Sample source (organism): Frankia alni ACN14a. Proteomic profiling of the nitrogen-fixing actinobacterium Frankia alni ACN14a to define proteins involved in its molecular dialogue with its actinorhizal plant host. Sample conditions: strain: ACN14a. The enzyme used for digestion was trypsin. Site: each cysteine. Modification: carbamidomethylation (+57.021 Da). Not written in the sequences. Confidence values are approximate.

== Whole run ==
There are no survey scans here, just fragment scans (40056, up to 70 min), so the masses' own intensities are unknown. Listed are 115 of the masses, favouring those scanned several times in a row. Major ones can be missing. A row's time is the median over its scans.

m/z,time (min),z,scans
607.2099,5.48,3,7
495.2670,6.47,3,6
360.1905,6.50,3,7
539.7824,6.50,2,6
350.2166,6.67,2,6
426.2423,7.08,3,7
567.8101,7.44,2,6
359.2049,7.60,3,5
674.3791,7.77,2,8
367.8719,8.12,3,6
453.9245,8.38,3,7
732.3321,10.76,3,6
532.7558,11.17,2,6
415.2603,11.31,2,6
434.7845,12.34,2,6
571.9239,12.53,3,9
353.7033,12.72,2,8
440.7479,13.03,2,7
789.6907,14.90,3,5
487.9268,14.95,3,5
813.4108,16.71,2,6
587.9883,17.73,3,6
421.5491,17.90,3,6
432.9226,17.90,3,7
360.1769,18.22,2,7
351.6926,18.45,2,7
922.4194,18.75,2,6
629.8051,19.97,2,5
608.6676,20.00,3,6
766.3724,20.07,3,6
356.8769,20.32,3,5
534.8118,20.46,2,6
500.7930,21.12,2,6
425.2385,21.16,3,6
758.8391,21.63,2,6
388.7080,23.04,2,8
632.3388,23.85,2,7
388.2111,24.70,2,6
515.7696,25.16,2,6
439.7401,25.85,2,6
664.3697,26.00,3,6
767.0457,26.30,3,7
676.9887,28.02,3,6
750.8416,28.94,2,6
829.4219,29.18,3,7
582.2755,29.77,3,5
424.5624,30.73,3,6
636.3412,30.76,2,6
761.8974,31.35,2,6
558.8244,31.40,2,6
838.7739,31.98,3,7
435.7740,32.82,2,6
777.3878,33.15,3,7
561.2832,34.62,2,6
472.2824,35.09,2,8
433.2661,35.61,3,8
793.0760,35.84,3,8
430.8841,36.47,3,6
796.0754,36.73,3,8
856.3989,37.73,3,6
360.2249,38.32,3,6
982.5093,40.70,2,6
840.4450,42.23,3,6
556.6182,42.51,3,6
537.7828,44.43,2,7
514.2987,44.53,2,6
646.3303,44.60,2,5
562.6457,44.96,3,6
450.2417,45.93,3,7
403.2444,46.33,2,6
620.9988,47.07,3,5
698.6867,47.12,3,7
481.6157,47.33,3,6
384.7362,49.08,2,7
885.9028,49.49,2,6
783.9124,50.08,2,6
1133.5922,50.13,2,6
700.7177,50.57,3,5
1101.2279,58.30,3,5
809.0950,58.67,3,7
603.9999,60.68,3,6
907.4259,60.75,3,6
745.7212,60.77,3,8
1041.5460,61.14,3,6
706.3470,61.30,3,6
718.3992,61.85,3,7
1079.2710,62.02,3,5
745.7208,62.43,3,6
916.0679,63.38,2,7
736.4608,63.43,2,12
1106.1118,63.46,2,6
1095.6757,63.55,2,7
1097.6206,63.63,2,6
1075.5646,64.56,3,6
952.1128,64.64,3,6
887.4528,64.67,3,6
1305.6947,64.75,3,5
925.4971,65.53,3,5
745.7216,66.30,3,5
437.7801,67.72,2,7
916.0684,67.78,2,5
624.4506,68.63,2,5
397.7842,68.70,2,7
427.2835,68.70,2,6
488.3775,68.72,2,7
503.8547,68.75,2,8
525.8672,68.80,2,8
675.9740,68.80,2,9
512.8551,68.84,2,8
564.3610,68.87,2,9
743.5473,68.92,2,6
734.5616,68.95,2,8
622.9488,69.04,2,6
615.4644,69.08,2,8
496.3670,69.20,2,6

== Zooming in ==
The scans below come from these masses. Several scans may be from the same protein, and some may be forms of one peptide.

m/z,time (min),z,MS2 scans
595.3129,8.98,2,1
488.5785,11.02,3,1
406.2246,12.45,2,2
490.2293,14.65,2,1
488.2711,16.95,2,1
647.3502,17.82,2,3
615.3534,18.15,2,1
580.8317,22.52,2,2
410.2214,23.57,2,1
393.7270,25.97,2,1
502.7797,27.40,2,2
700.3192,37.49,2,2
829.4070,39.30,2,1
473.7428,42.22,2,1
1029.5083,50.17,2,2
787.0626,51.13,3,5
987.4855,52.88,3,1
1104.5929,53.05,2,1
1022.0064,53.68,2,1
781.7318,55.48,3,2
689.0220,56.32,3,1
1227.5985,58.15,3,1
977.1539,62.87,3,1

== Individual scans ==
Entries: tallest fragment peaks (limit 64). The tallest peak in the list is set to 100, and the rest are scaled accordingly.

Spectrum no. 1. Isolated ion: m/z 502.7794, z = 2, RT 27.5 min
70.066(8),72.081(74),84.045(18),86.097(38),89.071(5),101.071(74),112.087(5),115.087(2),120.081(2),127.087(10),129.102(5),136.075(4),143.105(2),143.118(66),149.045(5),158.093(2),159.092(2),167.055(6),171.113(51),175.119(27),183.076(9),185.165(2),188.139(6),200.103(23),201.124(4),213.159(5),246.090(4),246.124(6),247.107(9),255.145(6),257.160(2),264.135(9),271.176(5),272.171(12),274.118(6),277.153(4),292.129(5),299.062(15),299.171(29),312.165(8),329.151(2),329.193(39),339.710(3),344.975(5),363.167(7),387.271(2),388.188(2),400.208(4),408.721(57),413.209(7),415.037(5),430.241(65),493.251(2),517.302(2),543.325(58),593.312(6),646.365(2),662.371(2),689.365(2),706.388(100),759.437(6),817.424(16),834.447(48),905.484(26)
Sequences that fit:
* VAQYLTGPR, 0.99
From: Glucose-1-phosphate cytidylyltransferase (CDP-glucose pyrophosphorylase) (FRAAL6241, Q0RCG1)
Ions assigned: 706.388 [y6], 72.081 [imm V], 101.071 [imm Q], 143.118 [a2], 430.241 [y4], 543.325 [y5], 408.721 [y7-H2O++], 171.113 [b2], 834.447 [y7], 329.193 [y3], 86.097 [imm L/I], 299.171 [b3], 175.119 [y1], 905.484 [y8], 200.103 [AQ internal], 84.045 [imm Q-NH3], 817.424 [y7-NH3], 272.171 [y2], 264.135 [QY-CO internal], 70.066 [imm P], 312.165 [y3-NH3], 363.167 [AQY internal], 255.145 [y2-NH3], 292.129 [QY internal], 112.087 [imm R-NH3], 271.176 [a3], 136.075 [imm Y], 277.153 [YL internal], 689.365 [y6-NH3], 158.093 [y1-NH3]

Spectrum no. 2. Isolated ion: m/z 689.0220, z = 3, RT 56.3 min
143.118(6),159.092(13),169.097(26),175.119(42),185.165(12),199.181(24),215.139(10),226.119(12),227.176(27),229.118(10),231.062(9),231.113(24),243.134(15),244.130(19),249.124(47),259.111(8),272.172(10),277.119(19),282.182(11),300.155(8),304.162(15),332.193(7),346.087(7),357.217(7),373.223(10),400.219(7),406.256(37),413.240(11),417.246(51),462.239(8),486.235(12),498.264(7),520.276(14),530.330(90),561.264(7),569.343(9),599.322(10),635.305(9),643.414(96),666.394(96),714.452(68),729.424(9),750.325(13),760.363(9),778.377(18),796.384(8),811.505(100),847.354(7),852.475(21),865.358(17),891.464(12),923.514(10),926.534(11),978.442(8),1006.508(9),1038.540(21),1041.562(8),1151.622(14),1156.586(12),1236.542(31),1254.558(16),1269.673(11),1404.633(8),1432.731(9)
Sequences that fit:
* EFIDKYLDDDPALLLER, 0.99
From: Glucose-1-phosphate cytidylyltransferase (CDP-glucose pyrophosphorylase) (FRAAL6241, Q0RCG1)
Ions assigned: 811.505 [y7], 643.414 [y5], 530.330 [y4], 714.452 [y6], 417.246 [y3], 249.124 [a2], 175.119 [y1], 406.256 [y7++], 1236.542 [b10-H2O], 169.097 [PA internal], 244.130 [DK internal], 277.119 [b2], 778.377 [b6-H2O], 1254.558 [b10], 304.162 [y2], 243.134 [LE internal], 520.276 [IDKY internal], 1156.586 [y10], 891.464 [b7-H2O], 282.182 [PAL internal], 1269.673 [y11], 926.534 [y8], 229.118 [ID internal], 215.139 [LE-CO internal], 231.062 [DD internal], 1432.731 [y12], 1041.562 [y9], 796.384 [b6], 1404.633 [b12-H2O], 259.111 [b2-H2O], 346.087 [DDD internal], 561.264 [b9-H2O++], 357.217 [IDK internal], 400.219 [y3-NH3]
Apparently also in the isolation window: LLIDAWPPVPTR, charge 2, m/z 689.40; its peaks: 227.176 [b2], 373.223 [y3], 569.343 [y5], 666.394 [y6], 852.475 [y7], 923.514 [y8], 1038.540 [y9], 1151.622 [y10]

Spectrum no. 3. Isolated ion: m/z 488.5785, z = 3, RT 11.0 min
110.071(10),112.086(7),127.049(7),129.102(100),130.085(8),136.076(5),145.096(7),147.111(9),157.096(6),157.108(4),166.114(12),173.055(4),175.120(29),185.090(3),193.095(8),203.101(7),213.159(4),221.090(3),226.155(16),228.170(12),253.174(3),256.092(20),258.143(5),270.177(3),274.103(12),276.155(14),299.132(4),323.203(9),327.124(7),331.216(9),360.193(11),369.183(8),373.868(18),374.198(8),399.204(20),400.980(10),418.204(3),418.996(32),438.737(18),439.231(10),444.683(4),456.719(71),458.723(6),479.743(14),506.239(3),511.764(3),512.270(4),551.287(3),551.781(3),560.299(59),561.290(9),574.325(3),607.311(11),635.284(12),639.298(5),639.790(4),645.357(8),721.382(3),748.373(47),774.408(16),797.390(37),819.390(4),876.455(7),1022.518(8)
Sequences that fit:
* GDTAPPKPSVDHSR, 0.99
From: Mycofactocin maturase MftC (pqqE, Q0RJU5)
Ions assigned: 560.299 [y10++], 797.390 [y7], 175.120 [y1], 256.092 [b3-H2O], 399.204 [y3], 274.103 [b3], 110.071 [imm H], 1022.518 [y9], 112.086 [imm R-NH3], 327.124 [b4-H2O], 157.108 [y1-H2O], 173.055 [b2], 512.270 [y9++ M+1], 551.781 [y10-NH3++], 511.764 [y9++], 551.287 [y10-H2O++]

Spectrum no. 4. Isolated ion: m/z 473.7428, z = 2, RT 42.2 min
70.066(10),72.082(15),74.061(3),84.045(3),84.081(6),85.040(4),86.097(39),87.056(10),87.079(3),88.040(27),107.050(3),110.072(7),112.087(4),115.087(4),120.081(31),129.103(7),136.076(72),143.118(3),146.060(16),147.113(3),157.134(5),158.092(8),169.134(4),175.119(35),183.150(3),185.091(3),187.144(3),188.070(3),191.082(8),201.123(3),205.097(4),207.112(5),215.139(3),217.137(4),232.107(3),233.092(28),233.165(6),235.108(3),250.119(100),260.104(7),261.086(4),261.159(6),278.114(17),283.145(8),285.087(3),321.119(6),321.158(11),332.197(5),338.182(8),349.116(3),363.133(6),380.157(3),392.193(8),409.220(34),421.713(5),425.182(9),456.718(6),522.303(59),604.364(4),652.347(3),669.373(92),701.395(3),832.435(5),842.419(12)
Sequences that fit:
* NYFLAYR, 0.99
From: Glucose-1-phosphate cytidylyltransferase (CDP-glucose pyrophosphorylase) (FRAAL6241, Q0RCG1)
Ions assigned: 250.119 [a2], 669.373 [y5], 136.076 [imm Y], 522.303 [y4], 86.097 [imm L/I], 175.119 [y1], 409.220 [y3], 120.081 [imm F], 278.114 [b2], 321.158 [y2-NH3], 87.056 [a1], 425.182 [b3], 338.182 [y2], 392.193 [y3-NH3], 158.092 [y1-NH3], 260.104 [b2-H2O], 233.165 [FL-CO internal], 261.159 [FL internal], 832.435 [y6], 207.112 [AY-CO internal], 332.197 [FLA internal], 261.086 [b2-NH3], 112.087 [imm R-NH3], 235.108 [AY internal], 652.347 [y5-NH3]

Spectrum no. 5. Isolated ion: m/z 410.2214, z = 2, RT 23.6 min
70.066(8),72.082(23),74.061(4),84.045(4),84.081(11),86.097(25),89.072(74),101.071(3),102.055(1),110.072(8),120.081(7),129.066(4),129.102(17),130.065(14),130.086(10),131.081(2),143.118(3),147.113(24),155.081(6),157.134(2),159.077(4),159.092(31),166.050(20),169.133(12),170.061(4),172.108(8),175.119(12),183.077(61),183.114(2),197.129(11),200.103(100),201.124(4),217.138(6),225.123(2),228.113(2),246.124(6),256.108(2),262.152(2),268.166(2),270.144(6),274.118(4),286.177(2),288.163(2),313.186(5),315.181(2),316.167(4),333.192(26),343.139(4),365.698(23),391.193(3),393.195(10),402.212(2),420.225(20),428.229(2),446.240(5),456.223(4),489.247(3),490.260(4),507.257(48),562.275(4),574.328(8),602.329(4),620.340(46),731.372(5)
Sequences that fit:
* AQISSWK, 0.99
From: Branched-chain-amino-acid aminotransferase (ilvE, Q0RDJ5)
Ions assigned: 200.103 [b2], 183.077 [b2-NH3], 507.257 [y4], 620.340 [y5], 159.092 [imm W], 333.192 [y2], 86.097 [imm L/I], 147.113 [y1], 365.698 [y6-H2O++], 420.225 [y3], 129.102 [y1-H2O], 84.081 [imm K-NH3], 130.086 [y1-NH3], 172.108 [a2], 246.124 [SW-CO internal], 731.372 [y6-NH3], 313.186 [b3], 602.329 [y5-H2O], 201.124 [IS internal], 274.118 [SW internal], 316.167 [y2-NH3], 84.045 [imm Q-NH3], 489.247 [y4-H2O], 101.071 [imm Q], 315.181 [y2-H2O], 402.212 [y3-H2O], 256.108 [SW-H2O internal], 183.114 [IS-H2O internal]

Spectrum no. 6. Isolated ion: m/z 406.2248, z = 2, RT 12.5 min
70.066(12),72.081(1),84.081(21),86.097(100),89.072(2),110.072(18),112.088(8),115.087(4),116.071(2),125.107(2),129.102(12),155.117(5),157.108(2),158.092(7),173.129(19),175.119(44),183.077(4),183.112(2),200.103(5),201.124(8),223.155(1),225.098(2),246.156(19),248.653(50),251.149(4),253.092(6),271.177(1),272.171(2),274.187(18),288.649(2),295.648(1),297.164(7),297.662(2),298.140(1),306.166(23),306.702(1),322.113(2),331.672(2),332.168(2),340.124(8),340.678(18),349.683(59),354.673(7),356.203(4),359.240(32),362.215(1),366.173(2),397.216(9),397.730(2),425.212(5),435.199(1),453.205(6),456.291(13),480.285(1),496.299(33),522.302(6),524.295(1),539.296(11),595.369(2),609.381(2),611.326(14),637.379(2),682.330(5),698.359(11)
Sequences that fit:
* LSDHIAR, 0.99
From: Branched-chain-amino-acid aminotransferase (ilvE, Q0RDJ5)
Ions assigned: 86.097 [imm L/I], 349.683 [y6++], 248.653 [y4++], 175.119 [y1], 496.299 [y4], 359.240 [y3], 306.166 [y5++], 173.129 [a2], 246.156 [y2], 340.678 [y6-H2O++], 110.072 [imm H], 611.326 [y5], 698.359 [y6], 397.216 [parent-H2O++], 340.124 [SDH internal], 112.088 [imm R-NH3], 201.124 [b2], 297.164 [y5-H2O++], 158.092 [y1-NH3], 253.092 [DH internal], 453.205 [b4], 425.212 [a4], 251.149 [HI internal], 322.113 [SDH-H2O internal], 225.098 [DH-CO internal], 157.108 [y1-H2O], 183.112 [b2-H2O], 223.155 [HI-CO internal], 435.199 [b4-H2O], 298.140 [b3-H2O]
Apparently also in the isolation window: AQRPALR, charge 2, m/z 406.25; its peaks: 200.103 [b2], 356.203 [b3], 456.291 [y4], 524.295 [b5], 637.379 [b6]

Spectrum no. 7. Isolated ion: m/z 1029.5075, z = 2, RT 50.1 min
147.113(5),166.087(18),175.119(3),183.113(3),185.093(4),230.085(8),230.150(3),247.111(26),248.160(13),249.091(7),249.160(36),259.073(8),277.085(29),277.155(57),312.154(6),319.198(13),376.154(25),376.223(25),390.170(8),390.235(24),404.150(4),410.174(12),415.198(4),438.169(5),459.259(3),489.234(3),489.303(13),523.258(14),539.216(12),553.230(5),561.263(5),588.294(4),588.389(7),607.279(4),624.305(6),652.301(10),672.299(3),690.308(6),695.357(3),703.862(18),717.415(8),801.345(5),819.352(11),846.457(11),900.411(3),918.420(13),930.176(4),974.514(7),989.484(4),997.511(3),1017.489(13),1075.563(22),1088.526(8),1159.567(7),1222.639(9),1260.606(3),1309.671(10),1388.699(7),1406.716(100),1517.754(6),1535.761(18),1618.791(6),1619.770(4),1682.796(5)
Sequences that fit:
* IYVM[Oxidation]EPSFTQEEVVAATK, 0.99
From: Branched-chain-amino-acid aminotransferase (ilvE, Q0RDJ5)
Ions assigned: 1406.716 [y13], 277.155 [b2], 249.160 [a2], 277.085 [M[Oxidation]E internal], 247.111 [VM[Oxidation] internal], 376.223 [b3], 376.154 [VM[Oxidation]E internal], 390.235 [y4], 1075.563 [y10], 703.862 [y13++], 1535.761 [y14], 523.258 [b4], 248.160 [y2], 319.198 [y3], 489.303 [y5], 539.216 [YVM[Oxidation]E internal], 410.174 [YVM[Oxidation] internal], 846.457 [y8], 1309.671 [y12], 652.301 [b5], 1222.639 [y11], 717.415 [y7], 259.073 [M[Oxidation]E-H2O internal], 1388.699 [y13-H2O], 249.091 [M[Oxidation]E-CO internal], 974.514 [y9], 1618.791 [y15-CH4SO], 1517.754 [y14-H2O], 690.308 [PSFTQE internal], 624.305 [a5], 147.113 [y1], 1682.796 [y15], 561.263 [PSFTQ internal], 185.093 [PS internal], 459.259 [b4-CH4SO], 997.511 [parent-CH4SO++], 230.150 [y2-H2O]

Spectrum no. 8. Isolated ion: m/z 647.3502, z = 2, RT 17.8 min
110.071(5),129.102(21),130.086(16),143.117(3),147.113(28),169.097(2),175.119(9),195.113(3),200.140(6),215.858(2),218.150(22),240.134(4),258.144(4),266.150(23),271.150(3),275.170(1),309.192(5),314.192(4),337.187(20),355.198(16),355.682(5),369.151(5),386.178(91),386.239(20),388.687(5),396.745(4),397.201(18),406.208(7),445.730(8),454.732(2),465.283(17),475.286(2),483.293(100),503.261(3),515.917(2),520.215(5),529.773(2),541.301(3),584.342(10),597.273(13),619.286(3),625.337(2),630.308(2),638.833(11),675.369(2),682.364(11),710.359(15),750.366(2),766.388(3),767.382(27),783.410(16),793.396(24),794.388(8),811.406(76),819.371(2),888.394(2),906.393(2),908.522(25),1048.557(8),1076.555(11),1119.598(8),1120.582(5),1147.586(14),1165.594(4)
Sequences that fit:
* RNDPNITPPAAK, 0.99
From: Branched-chain-amino-acid aminotransferase (ilvE, Q0RDJ5)
Ions assigned: 483.293 [y5], 386.178 [b3], 811.406 [b7], 147.113 [y1], 908.522 [y9], 793.396 [b7-H2O], 266.150 [PPA internal], 218.150 [y2], 129.102 [y1-H2O], 386.239 [y4], 337.187 [PPAA internal], 397.201 [b7-H2O++], 783.410 [a7], 130.086 [y1-NH3], 710.359 [b6], 1147.586 [b11], 597.273 [b5], 682.364 [a6], 1076.555 [b10], 638.833 [parent-NH3++], 584.342 [y6], 1048.557 [a10], 794.388 [b7-NH3], 445.730 [b8-H2O++], 1119.598 [a11], 406.208 [b7++], 200.140 [y2-H2O], 355.682 [b6++], 369.151 [b3-NH3], 240.134 [PAA internal], 195.113 [PP internal], 271.150 [b2], 503.261 [b9++], 169.097 [PA internal], 454.732 [b8++], 529.773 [b10-H2O++]

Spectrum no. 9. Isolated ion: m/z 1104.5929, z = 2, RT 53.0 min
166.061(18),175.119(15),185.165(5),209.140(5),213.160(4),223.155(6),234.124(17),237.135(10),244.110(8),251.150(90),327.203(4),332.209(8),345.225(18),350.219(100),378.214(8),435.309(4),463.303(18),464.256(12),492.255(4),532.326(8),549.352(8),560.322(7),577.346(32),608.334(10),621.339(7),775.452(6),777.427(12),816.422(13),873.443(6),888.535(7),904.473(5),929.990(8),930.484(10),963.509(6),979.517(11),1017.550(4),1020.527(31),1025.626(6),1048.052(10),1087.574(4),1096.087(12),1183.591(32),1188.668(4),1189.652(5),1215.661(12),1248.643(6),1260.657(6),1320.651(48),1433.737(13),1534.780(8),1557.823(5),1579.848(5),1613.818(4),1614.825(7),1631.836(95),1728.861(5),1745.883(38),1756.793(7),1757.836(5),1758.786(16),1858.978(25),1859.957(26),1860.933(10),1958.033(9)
Sequences that fit:
* IHVLNPTLHYGWGVFEGIR, 0.99
From: Branched-chain-amino-acid aminotransferase (ilvE, Q0RDJ5)
Ions assigned: 350.219 [b3], 1631.836 [y14], 251.150 [b2], 1320.651 [y11], 1745.883 [y15], 1183.591 [y10], 577.346 [b5], 1020.527 [y9], 1858.978 [y16], 463.303 [b4], 345.225 [y3], 175.119 [y1], 816.422 [y14++], 1433.737 [y12], 777.427 [y7], 1096.087 [parent-NH3++], 979.517 [y17++], 1048.052 [y18++], 930.484 [y16++ M+1], 237.135 [HV internal], 1958.033 [y17], 1534.780 [y13], 244.110 [GW internal], 549.352 [a5], 929.990 [y16++], 332.209 [b3-H2O], 560.322 [b5-NH3], 621.339 [y5], 888.535 [b8], 1614.825 [y14-NH3], 223.155 [a2], 963.509 [y8], 873.443 [y15++], 775.452 [b7], 1728.861 [y15-NH3], 185.165 [VL-CO internal], 209.140 [HV-CO internal], 327.203 [VLN internal], 213.160 [VL internal], 1613.818 [y14-H2O], 1188.668 [b10], 435.309 [a4]

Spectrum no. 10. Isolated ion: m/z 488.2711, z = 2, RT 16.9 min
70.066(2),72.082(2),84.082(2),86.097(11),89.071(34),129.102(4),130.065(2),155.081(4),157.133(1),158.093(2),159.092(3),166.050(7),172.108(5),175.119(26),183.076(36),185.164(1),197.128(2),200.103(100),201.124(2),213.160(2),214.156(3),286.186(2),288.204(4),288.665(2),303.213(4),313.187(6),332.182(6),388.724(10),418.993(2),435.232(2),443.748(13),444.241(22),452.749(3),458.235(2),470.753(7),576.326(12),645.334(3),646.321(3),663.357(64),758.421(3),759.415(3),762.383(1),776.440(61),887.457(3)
Relative to scan 5, this peptide measures about 156.10 Da heavier. The peaks in common include scan 5's b2 and b3. Moved by the same mass: that scan's y1 to 303.213 (y2 here), y3 to 576.326 (y4 here), y4 to 663.357 (y5 here), y5 to 776.440 (y6 here).
Sequences that fit:
* AQISSWKR, 0.99
From: Branched-chain-amino-acid aminotransferase (ilvE, Q0RDJ5)
Ions assigned: 200.103 [b2], 663.357 [y5], 776.440 [y6], 183.076 [b2-NH3], 175.119 [y1], 444.241 [y7-NH3++], 443.748 [y7-H2O++], 576.326 [y4], 86.097 [imm L/I], 388.724 [y6++], 313.187 [b3], 332.182 [y5++], 172.108 [a2], 303.213 [y2], 759.415 [y6-NH3], 452.749 [y7++], 159.092 [imm W], 201.124 [IS internal], 286.186 [y2-NH3], 84.082 [imm K-NH3], 288.665 [y4++], 158.093 [y1-NH3]

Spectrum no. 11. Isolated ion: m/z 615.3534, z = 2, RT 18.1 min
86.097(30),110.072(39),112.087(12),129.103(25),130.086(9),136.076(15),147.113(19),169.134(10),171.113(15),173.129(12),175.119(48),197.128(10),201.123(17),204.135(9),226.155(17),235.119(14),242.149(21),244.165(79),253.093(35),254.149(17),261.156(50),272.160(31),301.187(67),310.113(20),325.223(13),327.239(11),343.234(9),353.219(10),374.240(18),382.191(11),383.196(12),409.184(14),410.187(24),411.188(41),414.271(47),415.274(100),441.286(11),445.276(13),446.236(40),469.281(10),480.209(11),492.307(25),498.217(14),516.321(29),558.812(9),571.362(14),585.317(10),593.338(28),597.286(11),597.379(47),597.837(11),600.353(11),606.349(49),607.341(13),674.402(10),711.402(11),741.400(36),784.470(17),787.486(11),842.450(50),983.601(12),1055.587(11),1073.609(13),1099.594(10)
Sequences that fit:
* LGTVTGVRPSSR, 0.90
From: Glucose-1-phosphate cytidylyltransferase (CDP-glucose pyrophosphorylase) (FRAAL6241, Q0RCG1)
Ions assigned: 244.165 [a3], 842.450 [y8-NH3], 606.349 [parent-H2O++], 175.119 [y1], 446.236 [y4], 741.400 [y7-NH3], 272.160 [b3], 86.097 [imm L/I], 784.470 [b8], 254.149 [b3-H2O], 171.113 [b2], 112.087 [imm R-NH3], 1055.587 [b11], 585.317 [y5-NH3], 1099.594 [y11-NH3], 353.219 [b4-H2O], 558.812 [y11++]

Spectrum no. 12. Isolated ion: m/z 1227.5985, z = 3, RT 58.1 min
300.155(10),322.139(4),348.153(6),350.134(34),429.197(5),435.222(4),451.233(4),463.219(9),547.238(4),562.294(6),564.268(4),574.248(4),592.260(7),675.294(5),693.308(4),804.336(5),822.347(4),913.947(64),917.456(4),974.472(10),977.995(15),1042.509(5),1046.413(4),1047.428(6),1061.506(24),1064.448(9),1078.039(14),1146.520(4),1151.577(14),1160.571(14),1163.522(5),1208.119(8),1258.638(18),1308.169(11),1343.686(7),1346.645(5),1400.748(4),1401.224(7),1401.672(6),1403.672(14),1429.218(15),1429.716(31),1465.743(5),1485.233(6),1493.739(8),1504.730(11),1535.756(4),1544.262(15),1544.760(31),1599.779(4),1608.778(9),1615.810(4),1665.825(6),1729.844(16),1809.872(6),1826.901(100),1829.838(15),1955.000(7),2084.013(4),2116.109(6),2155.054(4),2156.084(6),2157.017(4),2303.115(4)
Sequences that fit:
* YGELETEGNAVTLFAEKPPQTGWVSGGYFVFER selected as M+2, 0.99
From: Glucose-1-phosphate cytidylyltransferase (CDP-glucose pyrophosphorylase) (FRAAL6241, Q0RCG1)
Ions assigned: 1826.901 [y16], 913.947 [y16++], 350.134 [b3], 1429.716 [y26++ M+1], 1544.760 [y28++ M+1], 1061.506 [y9], 1258.638 [y22++], 1729.844 [y15], 1429.218 [y26++], 977.995 [y17++], 1544.262 [y28++], 1160.571 [y10], 1403.672 [y12], 1078.039 [y19++], 1151.577 [y20++], 1308.169 [y23++], 1504.730 [y13], 300.155 [GEL internal], 974.472 [y8], 463.219 [b4], 1608.778 [y29++], 1064.448 [b10], 1493.739 [y27++], 1208.119 [y21++], 1955.000 [y17], 592.260 [b5], 1343.686 [y24++], 1401.672 [b27-NH3++], 1047.428 [b10-NH3], 1809.872 [y16-NH3], 1485.233 [y27-NH3++], 348.153 [FAE internal], 429.197 [GELE internal], 1042.509 [y18++], 675.294 [b6-H2O], 804.336 [b7-H2O], 1163.522 [b11], 1346.645 [y11], 451.233 [y3], 564.268 [a5], 822.347 [b7], 2155.054 [y19], 2084.013 [y18], 693.308 [b6], 1599.779 [y29-H2O++], 2157.017 [b20-H2O], 574.248 [b5-H2O], 917.456 [y7], 322.139 [a3], 1535.756 [y28-NH3++], 435.222 [a4]

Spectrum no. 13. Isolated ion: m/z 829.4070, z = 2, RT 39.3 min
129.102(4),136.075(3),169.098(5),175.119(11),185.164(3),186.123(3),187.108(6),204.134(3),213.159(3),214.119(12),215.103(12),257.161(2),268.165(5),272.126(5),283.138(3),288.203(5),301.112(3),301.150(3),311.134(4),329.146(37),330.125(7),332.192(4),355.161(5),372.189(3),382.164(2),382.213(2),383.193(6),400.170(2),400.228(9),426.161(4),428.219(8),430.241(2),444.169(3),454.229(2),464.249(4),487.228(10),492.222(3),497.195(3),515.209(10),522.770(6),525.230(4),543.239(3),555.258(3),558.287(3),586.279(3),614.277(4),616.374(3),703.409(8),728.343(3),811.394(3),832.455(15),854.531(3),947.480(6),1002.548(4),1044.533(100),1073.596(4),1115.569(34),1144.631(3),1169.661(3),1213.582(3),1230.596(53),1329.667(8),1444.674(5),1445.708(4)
Sequences that fit:
* GGVDVDAPDESTQVLR, 0.99
From: Integral membrane protein (FRAAL0500, Q0RTC6)
Ions assigned: 1044.533 [y9], 1230.596 [y11], 329.146 [b4], 1115.569 [y10], 832.455 [y7], 215.103 [VD internal], 214.119 [b3], 175.119 [y1], 703.409 [y6], 1329.667 [y12], 187.108 [VD-CO internal], 522.770 [y9++], 947.480 [y8], 383.193 [VDAP internal], 272.126 [GVD internal], 288.203 [y2], 169.098 [AP internal], 614.277 [b7], 525.230 [b6-H2O], 311.134 [b4-H2O], 586.279 [a7], 185.164 [VL-CO internal], 186.123 [a3], 213.159 [VL internal], 558.287 [y10++], 301.150 [a4], 616.374 [y5], 543.239 [b6]

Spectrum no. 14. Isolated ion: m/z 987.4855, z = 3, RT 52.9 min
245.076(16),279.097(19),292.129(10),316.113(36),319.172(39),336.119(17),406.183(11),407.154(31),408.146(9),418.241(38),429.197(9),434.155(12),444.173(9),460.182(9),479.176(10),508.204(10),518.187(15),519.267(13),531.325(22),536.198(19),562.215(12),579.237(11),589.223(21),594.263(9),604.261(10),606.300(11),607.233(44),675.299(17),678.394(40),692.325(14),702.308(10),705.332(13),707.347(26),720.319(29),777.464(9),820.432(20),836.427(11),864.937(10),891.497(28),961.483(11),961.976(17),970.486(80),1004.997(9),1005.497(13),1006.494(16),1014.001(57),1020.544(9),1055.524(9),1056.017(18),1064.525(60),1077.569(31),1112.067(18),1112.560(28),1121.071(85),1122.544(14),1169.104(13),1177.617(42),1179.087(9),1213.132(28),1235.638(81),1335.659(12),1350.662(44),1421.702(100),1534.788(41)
Sequences that fit:
* AGYDEAILTSPNGHIADGTGENVFIVSGR, 0.99
From: Branched-chain-amino-acid aminotransferase (ilvE, Q0RDJ5)
Ions assigned: 1421.702 [y14], 1121.071 [y22++], 1235.638 [y12], 970.486 [y19++], 1064.525 [y21++], 1014.001 [y20++], 607.233 [b6], 1350.662 [y13], 1177.617 [y23++], 1534.788 [y15], 678.394 [y6], 319.172 [y3], 418.241 [y4], 316.113 [DEA internal], 1077.569 [y10], 407.154 [b4], 720.319 [b7], 1213.132 [y24++], 891.497 [y8], 1112.560 [y22-NH3++], 531.325 [y5], 589.223 [b6-H2O], 536.198 [b5], 279.097 [YD internal], 1112.067 [y22-H2O++], 1056.017 [y21-NH3++], 336.119 [GYD internal], 961.976 [y19-NH3++], 245.076 [DE internal], 518.187 [b5-H2O], 692.325 [a7], 1005.497 [y20-NH3++], 1169.104 [y23-NH3++], 519.267 [PNGHI internal], 579.237 [a6], 406.183 [PNGH internal], 836.427 [y16++], 961.483 [y19-H2O++], 292.129 [b3], 508.204 [a5], 864.937 [y17++], 702.308 [b7-H2O], 479.176 [YDEA internal], 1004.997 [y20-H2O++], 777.464 [y7], 1055.524 [y21-H2O++], 429.197 [DEAI internal], 1020.544 [y9]

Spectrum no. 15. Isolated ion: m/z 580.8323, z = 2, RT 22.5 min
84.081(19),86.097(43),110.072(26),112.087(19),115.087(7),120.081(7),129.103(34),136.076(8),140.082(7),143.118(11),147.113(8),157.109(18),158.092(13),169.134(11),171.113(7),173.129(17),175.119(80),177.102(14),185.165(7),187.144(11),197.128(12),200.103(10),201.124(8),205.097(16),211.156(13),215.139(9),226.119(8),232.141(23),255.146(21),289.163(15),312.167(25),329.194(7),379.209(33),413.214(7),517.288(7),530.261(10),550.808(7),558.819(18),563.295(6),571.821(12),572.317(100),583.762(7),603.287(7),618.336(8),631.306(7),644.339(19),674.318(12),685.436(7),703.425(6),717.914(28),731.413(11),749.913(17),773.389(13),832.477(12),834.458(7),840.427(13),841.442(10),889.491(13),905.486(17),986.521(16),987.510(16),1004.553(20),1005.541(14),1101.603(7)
Against scan 1, this peptide measures about 156.11 Da heavier. Recurring here: that scan's y1, y3 and y8.
Sequences that fit:
* RVAQYLTGPR, 0.99
From: Glucose-1-phosphate cytidylyltransferase (CDP-glucose pyrophosphorylase) (FRAAL6241, Q0RCG1)
Ions assigned: 572.317 [parent-NH3++], 175.119 [y1], 86.097 [imm L/I], 312.167 [y3-NH3], 255.146 [y2-NH3], 1004.553 [y9], 112.087 [imm R-NH3], 157.109 [y1-H2O], 905.486 [y8], 158.092 [y1-NH3], 889.491 [b8], 832.477 [b7], 571.821 [parent-H2O++], 197.128 [LT-H2O internal], 187.144 [LT-CO internal], 143.118 [VA-CO internal], 200.103 [AQ internal], 215.139 [LT internal], 618.336 [b5], 136.076 [imm Y], 413.214 [y4-NH3], 171.113 [VA internal], 329.194 [y3]

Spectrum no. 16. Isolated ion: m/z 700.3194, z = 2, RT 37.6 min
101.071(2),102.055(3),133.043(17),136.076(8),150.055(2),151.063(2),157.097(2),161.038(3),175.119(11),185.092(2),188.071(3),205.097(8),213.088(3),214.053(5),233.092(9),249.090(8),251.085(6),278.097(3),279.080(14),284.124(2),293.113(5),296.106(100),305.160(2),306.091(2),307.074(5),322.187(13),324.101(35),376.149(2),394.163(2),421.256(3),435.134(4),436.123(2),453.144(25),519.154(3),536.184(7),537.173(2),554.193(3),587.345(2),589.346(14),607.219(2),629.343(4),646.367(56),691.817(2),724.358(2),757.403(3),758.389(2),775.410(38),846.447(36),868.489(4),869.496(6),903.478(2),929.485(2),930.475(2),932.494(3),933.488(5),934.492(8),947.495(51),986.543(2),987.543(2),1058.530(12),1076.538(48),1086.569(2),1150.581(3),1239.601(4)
Sequences that fit:
* CYETAEGPAVFR, 0.99
From: Branched-chain-amino-acid aminotransferase (ilvE, Q0RDJ5)
Ions assigned: 296.106 [a2], 646.367 [y6], 947.495 [y9], 1076.538 [y10], 775.410 [y7], 846.447 [y8], 324.101 [b2], 453.144 [b3], 133.043 [a1], 589.346 [y5], 322.187 [y2], 1058.530 [y10-H2O], 175.119 [y1], 136.076 [imm Y], 536.184 [b4-H2O], 293.113 [YE internal], 1239.601 [y11], 435.134 [b3-H2O], 629.343 [y6-NH3], 757.403 [y7-H2O], 554.193 [b4], 102.055 [imm E], 421.256 [y3], 929.485 [y9-H2O], 376.149 [YET-H2O internal], 306.091 [b2-H2O], 607.219 [b5-H2O], 394.163 [YET internal], 284.124 [EGP internal], 930.475 [y9-NH3], 758.389 [y7-NH3], 305.160 [y2-NH3]

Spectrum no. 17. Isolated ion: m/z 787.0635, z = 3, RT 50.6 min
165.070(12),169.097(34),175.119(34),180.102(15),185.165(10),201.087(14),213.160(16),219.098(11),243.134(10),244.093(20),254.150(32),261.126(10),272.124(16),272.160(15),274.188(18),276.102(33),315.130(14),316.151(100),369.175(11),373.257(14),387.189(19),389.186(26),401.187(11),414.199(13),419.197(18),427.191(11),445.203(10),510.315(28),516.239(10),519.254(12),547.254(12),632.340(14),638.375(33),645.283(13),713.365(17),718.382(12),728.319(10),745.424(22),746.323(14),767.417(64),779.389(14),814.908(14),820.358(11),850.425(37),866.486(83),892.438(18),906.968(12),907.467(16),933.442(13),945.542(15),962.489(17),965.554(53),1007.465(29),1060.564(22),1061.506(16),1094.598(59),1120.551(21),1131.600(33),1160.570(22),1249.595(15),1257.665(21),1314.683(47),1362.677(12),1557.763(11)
Sequences that fit:
* ASIM[Oxidation]QIAADQGYEVVEQHVVR, 0.99
From: Branched-chain-amino-acid aminotransferase (ilvE, Q0RDJ5)
Ions assigned: 866.486 [y7], 767.417 [y6], 1094.598 [y9], 965.554 [y8], 1314.683 [y11], 850.425 [y15++], 175.119 [y1], 276.102 [M[Oxidation]Q internal], 638.375 [y5], 254.150 [b3-H2O], 510.315 [y4], 389.186 [IM[Oxidation]Q internal], 1257.665 [y10], 244.093 [DQ internal], 274.188 [y2], 419.197 [b4], 713.365 [b7-H2O], 962.489 [y17-NH3++], 907.467 [y16++ M+1], 272.160 [b3], 779.389 [y13++], 373.257 [y3], 315.130 [ADQ internal], 814.908 [y14++], 906.968 [y16++], 547.254 [b5], 1557.763 [y13], 401.187 [b4-H2O], 261.126 [IM[Oxidation] internal]
Apparently also in the isolation window: LVLEIDGETVTETR, charge 2, m/z 787.92; its peaks: 213.160 [b2], 892.438 [y8], 1007.465 [y9], 1120.551 [y10], 1249.595 [y11], 1362.677 [y12]

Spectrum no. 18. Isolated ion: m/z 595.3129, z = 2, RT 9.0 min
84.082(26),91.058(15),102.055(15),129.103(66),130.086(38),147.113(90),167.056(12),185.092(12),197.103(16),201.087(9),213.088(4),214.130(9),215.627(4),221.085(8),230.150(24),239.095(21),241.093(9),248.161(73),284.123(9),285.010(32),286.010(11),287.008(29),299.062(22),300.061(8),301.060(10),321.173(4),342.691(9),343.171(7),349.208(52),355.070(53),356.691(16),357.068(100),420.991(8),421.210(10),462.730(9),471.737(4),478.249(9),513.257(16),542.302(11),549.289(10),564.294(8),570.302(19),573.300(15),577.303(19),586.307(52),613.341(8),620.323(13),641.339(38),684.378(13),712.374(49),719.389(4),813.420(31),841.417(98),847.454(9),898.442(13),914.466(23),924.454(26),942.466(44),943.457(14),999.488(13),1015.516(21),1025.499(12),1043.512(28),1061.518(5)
Sequences that fit:
* GREGAVAAETTK, 0.99
From: Inositol-1-monophosphatase (suhB, Q0RP12)
Ions assigned: 841.417 [b9], 147.113 [y1], 248.161 [y2], 129.103 [y1-H2O], 586.307 [parent-H2O++], 349.208 [y3], 712.374 [b8], 942.466 [b10], 641.339 [b7], 130.086 [y1-NH3], 813.420 [a9], 1043.512 [b11], 84.082 [imm K-NH3], 924.454 [b10-H2O], 230.150 [y2-H2O], 914.466 [a10], 1015.516 [a11], 570.302 [b6], 197.103 [b2-NH3], 356.691 [b8++], 513.257 [b11-H2O++], 102.055 [imm E], 620.323 [y6], 684.378 [a8], 1025.499 [b11-H2O], 542.302 [a6], 549.289 [y5], 421.210 [b9++], 478.249 [y4], 462.730 [b10-H2O++], 201.087 [AE internal], 847.454 [y9], 214.130 [b2], 613.341 [a7], 343.171 [b3], 719.389 [y7], 321.173 [b7++], 471.737 [b10++]

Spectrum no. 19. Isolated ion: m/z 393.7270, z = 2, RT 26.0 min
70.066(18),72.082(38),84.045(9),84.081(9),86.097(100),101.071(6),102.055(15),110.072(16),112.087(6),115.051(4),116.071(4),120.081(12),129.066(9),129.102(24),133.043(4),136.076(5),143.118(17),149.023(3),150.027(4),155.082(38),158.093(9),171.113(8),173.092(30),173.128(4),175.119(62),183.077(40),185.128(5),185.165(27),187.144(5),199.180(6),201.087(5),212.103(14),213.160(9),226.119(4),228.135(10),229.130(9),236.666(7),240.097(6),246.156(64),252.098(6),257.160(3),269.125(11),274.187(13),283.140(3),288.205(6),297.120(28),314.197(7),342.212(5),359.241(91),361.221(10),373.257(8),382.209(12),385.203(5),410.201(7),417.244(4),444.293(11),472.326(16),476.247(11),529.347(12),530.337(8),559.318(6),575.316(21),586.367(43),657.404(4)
Sequences that fit:
* EAGGLLAR, 0.99
From: Inositol-1-monophosphatase (suhB, Q0RP12)
Ions assigned: 86.097 [imm L/I], 359.241 [y3], 246.156 [y2], 175.119 [y1], 586.367 [y6], 183.077 [b2-H2O], 173.092 [a2], 297.120 [b4-H2O], 143.118 [GL-CO internal], 472.326 [y4], 102.055 [a1], 529.347 [y5], 228.135 [GGL internal], 129.066 [AG internal], 158.093 [y1-NH3], 84.045 [imm E-H2O], 229.130 [y2-NH3], 171.113 [GL internal], 236.666 [y4++], 410.201 [b5-H2O], 112.087 [imm R-NH3], 240.097 [b3-H2O], 101.071 [AG-CO internal], 201.087 [b2], 185.128 [LA internal], 342.212 [y3-NH3], 657.404 [y7], 115.051 [GG internal]

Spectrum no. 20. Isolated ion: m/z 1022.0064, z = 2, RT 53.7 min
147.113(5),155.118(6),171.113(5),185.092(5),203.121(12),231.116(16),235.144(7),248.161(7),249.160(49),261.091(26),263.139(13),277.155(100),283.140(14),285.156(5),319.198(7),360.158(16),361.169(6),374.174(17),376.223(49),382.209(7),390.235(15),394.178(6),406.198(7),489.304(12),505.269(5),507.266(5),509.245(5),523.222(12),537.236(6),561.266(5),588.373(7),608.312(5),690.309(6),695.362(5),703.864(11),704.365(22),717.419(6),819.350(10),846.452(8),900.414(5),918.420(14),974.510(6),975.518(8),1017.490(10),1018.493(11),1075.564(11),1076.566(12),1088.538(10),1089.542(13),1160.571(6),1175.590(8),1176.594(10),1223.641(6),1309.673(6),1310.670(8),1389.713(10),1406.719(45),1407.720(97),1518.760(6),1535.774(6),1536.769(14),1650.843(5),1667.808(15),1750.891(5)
Relative to scan 7, the neutral mass is about 15.00 Da lighter. The peaks in common include that scan's b3, y1, y2, y3, y4, y5, y7 and y8. Moved by the same mass: that scan's y15 to 1667.808.
Sequences that fit:
* IYVMEPSFTQ[Deamidated]EEVVAATK, 0.80
* IYVMEPSFTQEEVVAATK selected as M+1, 0.10
From: Branched-chain-amino-acid aminotransferase (ilvE, Q0RDJ5)
Ions assigned (first sequence): 277.155 [b2], 1407.720 [y13], 249.160 [a2], 376.223 [b3], 261.091 [ME internal], 704.365 [y13++], 360.158 [VME internal], 231.116 [VM internal], 390.235 [y4], 1667.808 [y15], 1536.769 [y14], 263.139 [YV internal], 1076.566 [y10], 523.222 [YVME internal], 203.121 [VM-CO internal], 489.304 [y5], 1389.713 [y13-H2O], 1310.670 [y12], 846.452 [y8], 975.518 [y9], 319.198 [y3], 248.161 [y2], 588.373 [y6], 235.144 [YV-CO internal], 394.178 [YVM internal], 1518.760 [y14-H2O], 717.419 [y7], 695.362 [y13-H2O++], 185.092 [PS internal], 147.113 [y1], 171.113 [VA internal], 507.266 [b4]

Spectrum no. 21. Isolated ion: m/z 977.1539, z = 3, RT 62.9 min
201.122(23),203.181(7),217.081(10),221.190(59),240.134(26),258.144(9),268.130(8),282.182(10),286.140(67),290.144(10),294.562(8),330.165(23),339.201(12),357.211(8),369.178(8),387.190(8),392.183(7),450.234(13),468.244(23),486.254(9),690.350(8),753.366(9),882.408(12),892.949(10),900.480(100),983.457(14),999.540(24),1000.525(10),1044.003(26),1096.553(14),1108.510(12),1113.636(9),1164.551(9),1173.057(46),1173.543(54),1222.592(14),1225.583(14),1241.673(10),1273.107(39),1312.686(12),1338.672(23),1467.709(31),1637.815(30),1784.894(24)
Sequences that fit:
* TDLYLADEAFFTGTAAEIVPIVSVDDR selected as M+1, 0.90
From: Branched-chain-amino-acid aminotransferase (ilvE, Q0RDJ5)
Ions assigned: 900.480 [y8], 999.540 [y9], 330.165 [b3], 1312.686 [y12], 290.144 [y2], 1241.673 [y11], 217.081 [b2], 690.350 [y6], 392.183 [DLY internal]

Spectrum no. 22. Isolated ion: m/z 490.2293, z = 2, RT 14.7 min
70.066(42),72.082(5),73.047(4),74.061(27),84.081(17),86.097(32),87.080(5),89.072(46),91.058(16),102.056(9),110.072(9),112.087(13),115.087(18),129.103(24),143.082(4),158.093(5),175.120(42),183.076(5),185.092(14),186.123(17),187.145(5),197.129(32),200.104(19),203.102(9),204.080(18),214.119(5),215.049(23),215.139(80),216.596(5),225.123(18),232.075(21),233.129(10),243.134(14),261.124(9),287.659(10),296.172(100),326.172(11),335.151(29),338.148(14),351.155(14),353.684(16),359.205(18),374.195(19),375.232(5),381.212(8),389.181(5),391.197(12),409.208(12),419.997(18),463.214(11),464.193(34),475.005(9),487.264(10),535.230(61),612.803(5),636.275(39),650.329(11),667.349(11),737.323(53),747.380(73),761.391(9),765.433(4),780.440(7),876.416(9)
Sequences that fit:
* ELTTAECR, 0.99
From: Mycofactocin maturase MftC (pqqE, Q0RJU5)
Ions assigned: 215.139 [a2], 535.230 [y4], 737.323 [y6], 175.120 [y1], 636.275 [y5], 464.193 [y3], 86.097 [imm L/I], 335.151 [y2], 74.061 [imm T], 225.123 [b2-H2O], 243.134 [b2], 112.087 [imm R-NH3], 326.172 [b3-H2O], 102.056 [a1], 158.093 [y1-NH3]

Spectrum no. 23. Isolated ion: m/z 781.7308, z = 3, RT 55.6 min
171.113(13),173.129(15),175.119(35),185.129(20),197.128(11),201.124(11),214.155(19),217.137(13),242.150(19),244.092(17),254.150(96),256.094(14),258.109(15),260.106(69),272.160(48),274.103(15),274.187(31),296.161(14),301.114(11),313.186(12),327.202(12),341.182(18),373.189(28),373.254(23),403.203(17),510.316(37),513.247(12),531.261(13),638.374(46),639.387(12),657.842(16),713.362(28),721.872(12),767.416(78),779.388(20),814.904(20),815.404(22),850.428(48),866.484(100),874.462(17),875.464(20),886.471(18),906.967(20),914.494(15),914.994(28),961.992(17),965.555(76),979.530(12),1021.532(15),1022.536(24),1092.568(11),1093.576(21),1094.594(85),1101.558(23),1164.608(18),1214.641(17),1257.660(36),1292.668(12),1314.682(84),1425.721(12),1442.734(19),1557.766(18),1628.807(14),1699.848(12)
Compared with scan 17, this peptide measures about 16.00 Da lighter. Shared peaks include scan 17's y9, y10, y11, y13, y13++, y14++, y15++ and y16++. Moved by the same mass: scan 17's b4 to 403.203, b5 to 531.261.
Sequences that fit:
* ASIMQIAADQGYEVVEQHVVR, 0.99
From: Branched-chain-amino-acid aminotransferase (ilvE, Q0RDJ5)
Ions assigned: 866.484 [y7], 254.150 [b3-H2O], 1094.594 [y9], 1314.682 [y11], 767.416 [y6], 965.555 [y8], 260.106 [MQ internal], 272.160 [b3], 850.428 [y15++], 638.374 [y5], 510.316 [y4], 1257.660 [y10], 175.119 [y1], 274.187 [y2], 713.362 [y12-NH3++], 373.189 [IMQ internal], 373.254 [y3], 815.404 [y14++ M+1], 814.904 [y14++], 906.967 [y16++], 185.129 [IA internal], 779.388 [y13++], 242.150 [QI internal], 214.155 [QI-CO internal], 1442.734 [y12], 1557.766 [y13], 403.203 [b4], 244.092 [DQ internal], 961.992 [y17-H2O++], 657.842 [y11++], 258.109 [EQ internal], 173.129 [SI-CO internal], 1628.807 [y14], 531.261 [b5], 513.247 [b5-H2O], 721.872 [y12++], 1425.721 [y12-NH3], 1699.848 [y15], 313.186 [QIA internal], 201.124 [SI internal], 301.114 [DQG internal]

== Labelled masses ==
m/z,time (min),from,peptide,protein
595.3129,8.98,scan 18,GREGAVAAETTK,suhB
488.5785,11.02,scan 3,GDTAPPKPSVDHSR,pqqE
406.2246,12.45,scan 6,LSDHIAR,ilvE
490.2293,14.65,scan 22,ELTTAECR,pqqE
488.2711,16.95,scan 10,AQISSWKR,ilvE
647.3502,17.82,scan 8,RNDPNITPPAAK,ilvE
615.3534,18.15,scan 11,LGTVTGVRPSSR,Glucose-1-phosphate cytidylyltransferase (CDP-glucose pyrophosphorylase) (Q0RCG1)
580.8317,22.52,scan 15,RVAQYLTGPR,Glucose-1-phosphate cytidylyltransferase (CDP-glucose pyrophosphorylase) (Q0RCG1)
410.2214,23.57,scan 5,AQISSWK,ilvE
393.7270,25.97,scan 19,EAGGLLAR,suhB
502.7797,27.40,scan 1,VAQYLTGPR,Glucose-1-phosphate cytidylyltransferase (CDP-glucose pyrophosphorylase) (Q0RCG1)
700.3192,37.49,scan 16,CYETAEGPAVFR,ilvE
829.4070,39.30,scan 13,GGVDVDAPDESTQVLR,Integral membrane protein (Q0RTC6)
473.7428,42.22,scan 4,NYFLAYR,Glucose-1-phosphate cytidylyltransferase (CDP-glucose pyrophosphorylase) (Q0RCG1)
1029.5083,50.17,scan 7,IYVM[Oxidation]EPSFTQEEVVAATK,ilvE
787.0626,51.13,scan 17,ASIM[Oxidation]QIAADQGYEVVEQHVVR,ilvE
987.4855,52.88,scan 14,AGYDEAILTSPNGHIADGTGENVFIVSGR,ilvE
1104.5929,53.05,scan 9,IHVLNPTLHYGWGVFEGIR,ilvE
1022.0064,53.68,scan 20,IYVMEPSFTQ[Deamidated]EEVVAATK (uncertain),ilvE
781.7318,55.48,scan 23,ASIMQIAADQGYEVVEQHVVR,ilvE
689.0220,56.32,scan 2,EFIDKYLDDDPALLLER,Glucose-1-phosphate cytidylyltransferase (CDP-glucose pyrophosphorylase) (Q0RCG1)
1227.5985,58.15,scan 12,YGELETEGNAVTLFAEKPPQTGWVSGGYFVFER selected as M+2,Glucose-1-phosphate cytidylyltransferase (CDP-glucose pyrophosphorylase) (Q0RCG1)
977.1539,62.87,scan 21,TDLYLADEAFFTGTAAEIVPIVSVDDR selected as M+1,ilvE

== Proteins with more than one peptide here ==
- Scans 1, 2, 4, 11, 12 and 15: 6 peptides of Glucose-1-phosphate cytidylyltransferase (CDP-glucose pyrophosphorylase) (FRAAL6241, Q0RCG1). These scans cover residues 78-84, 130-139 and 166-227 of its 276 residues.
- Scans 3 and 22: 2 peptides of Mycofactocin maturase MftC (pqqE, Q0RJU5). These scans cover residues 49-56 and 353-366 of its 424 residues.
- Scans 5, 6, 7, 8, 9, 10, 14, 16, 17, 20, 21 and 23: 10 peptides of Branched-chain-amino-acid aminotransferase (ilvE, Q0RDJ5). These scans cover residues 13-50, 57-74, 131-149, 167-195 and 213-260 of its 298 residues.
- Scans 18 and 19: 2 peptides of Inositol-1-monophosphatase (suhB, Q0RP12). These scans cover residues 20-39 of its 268 residues.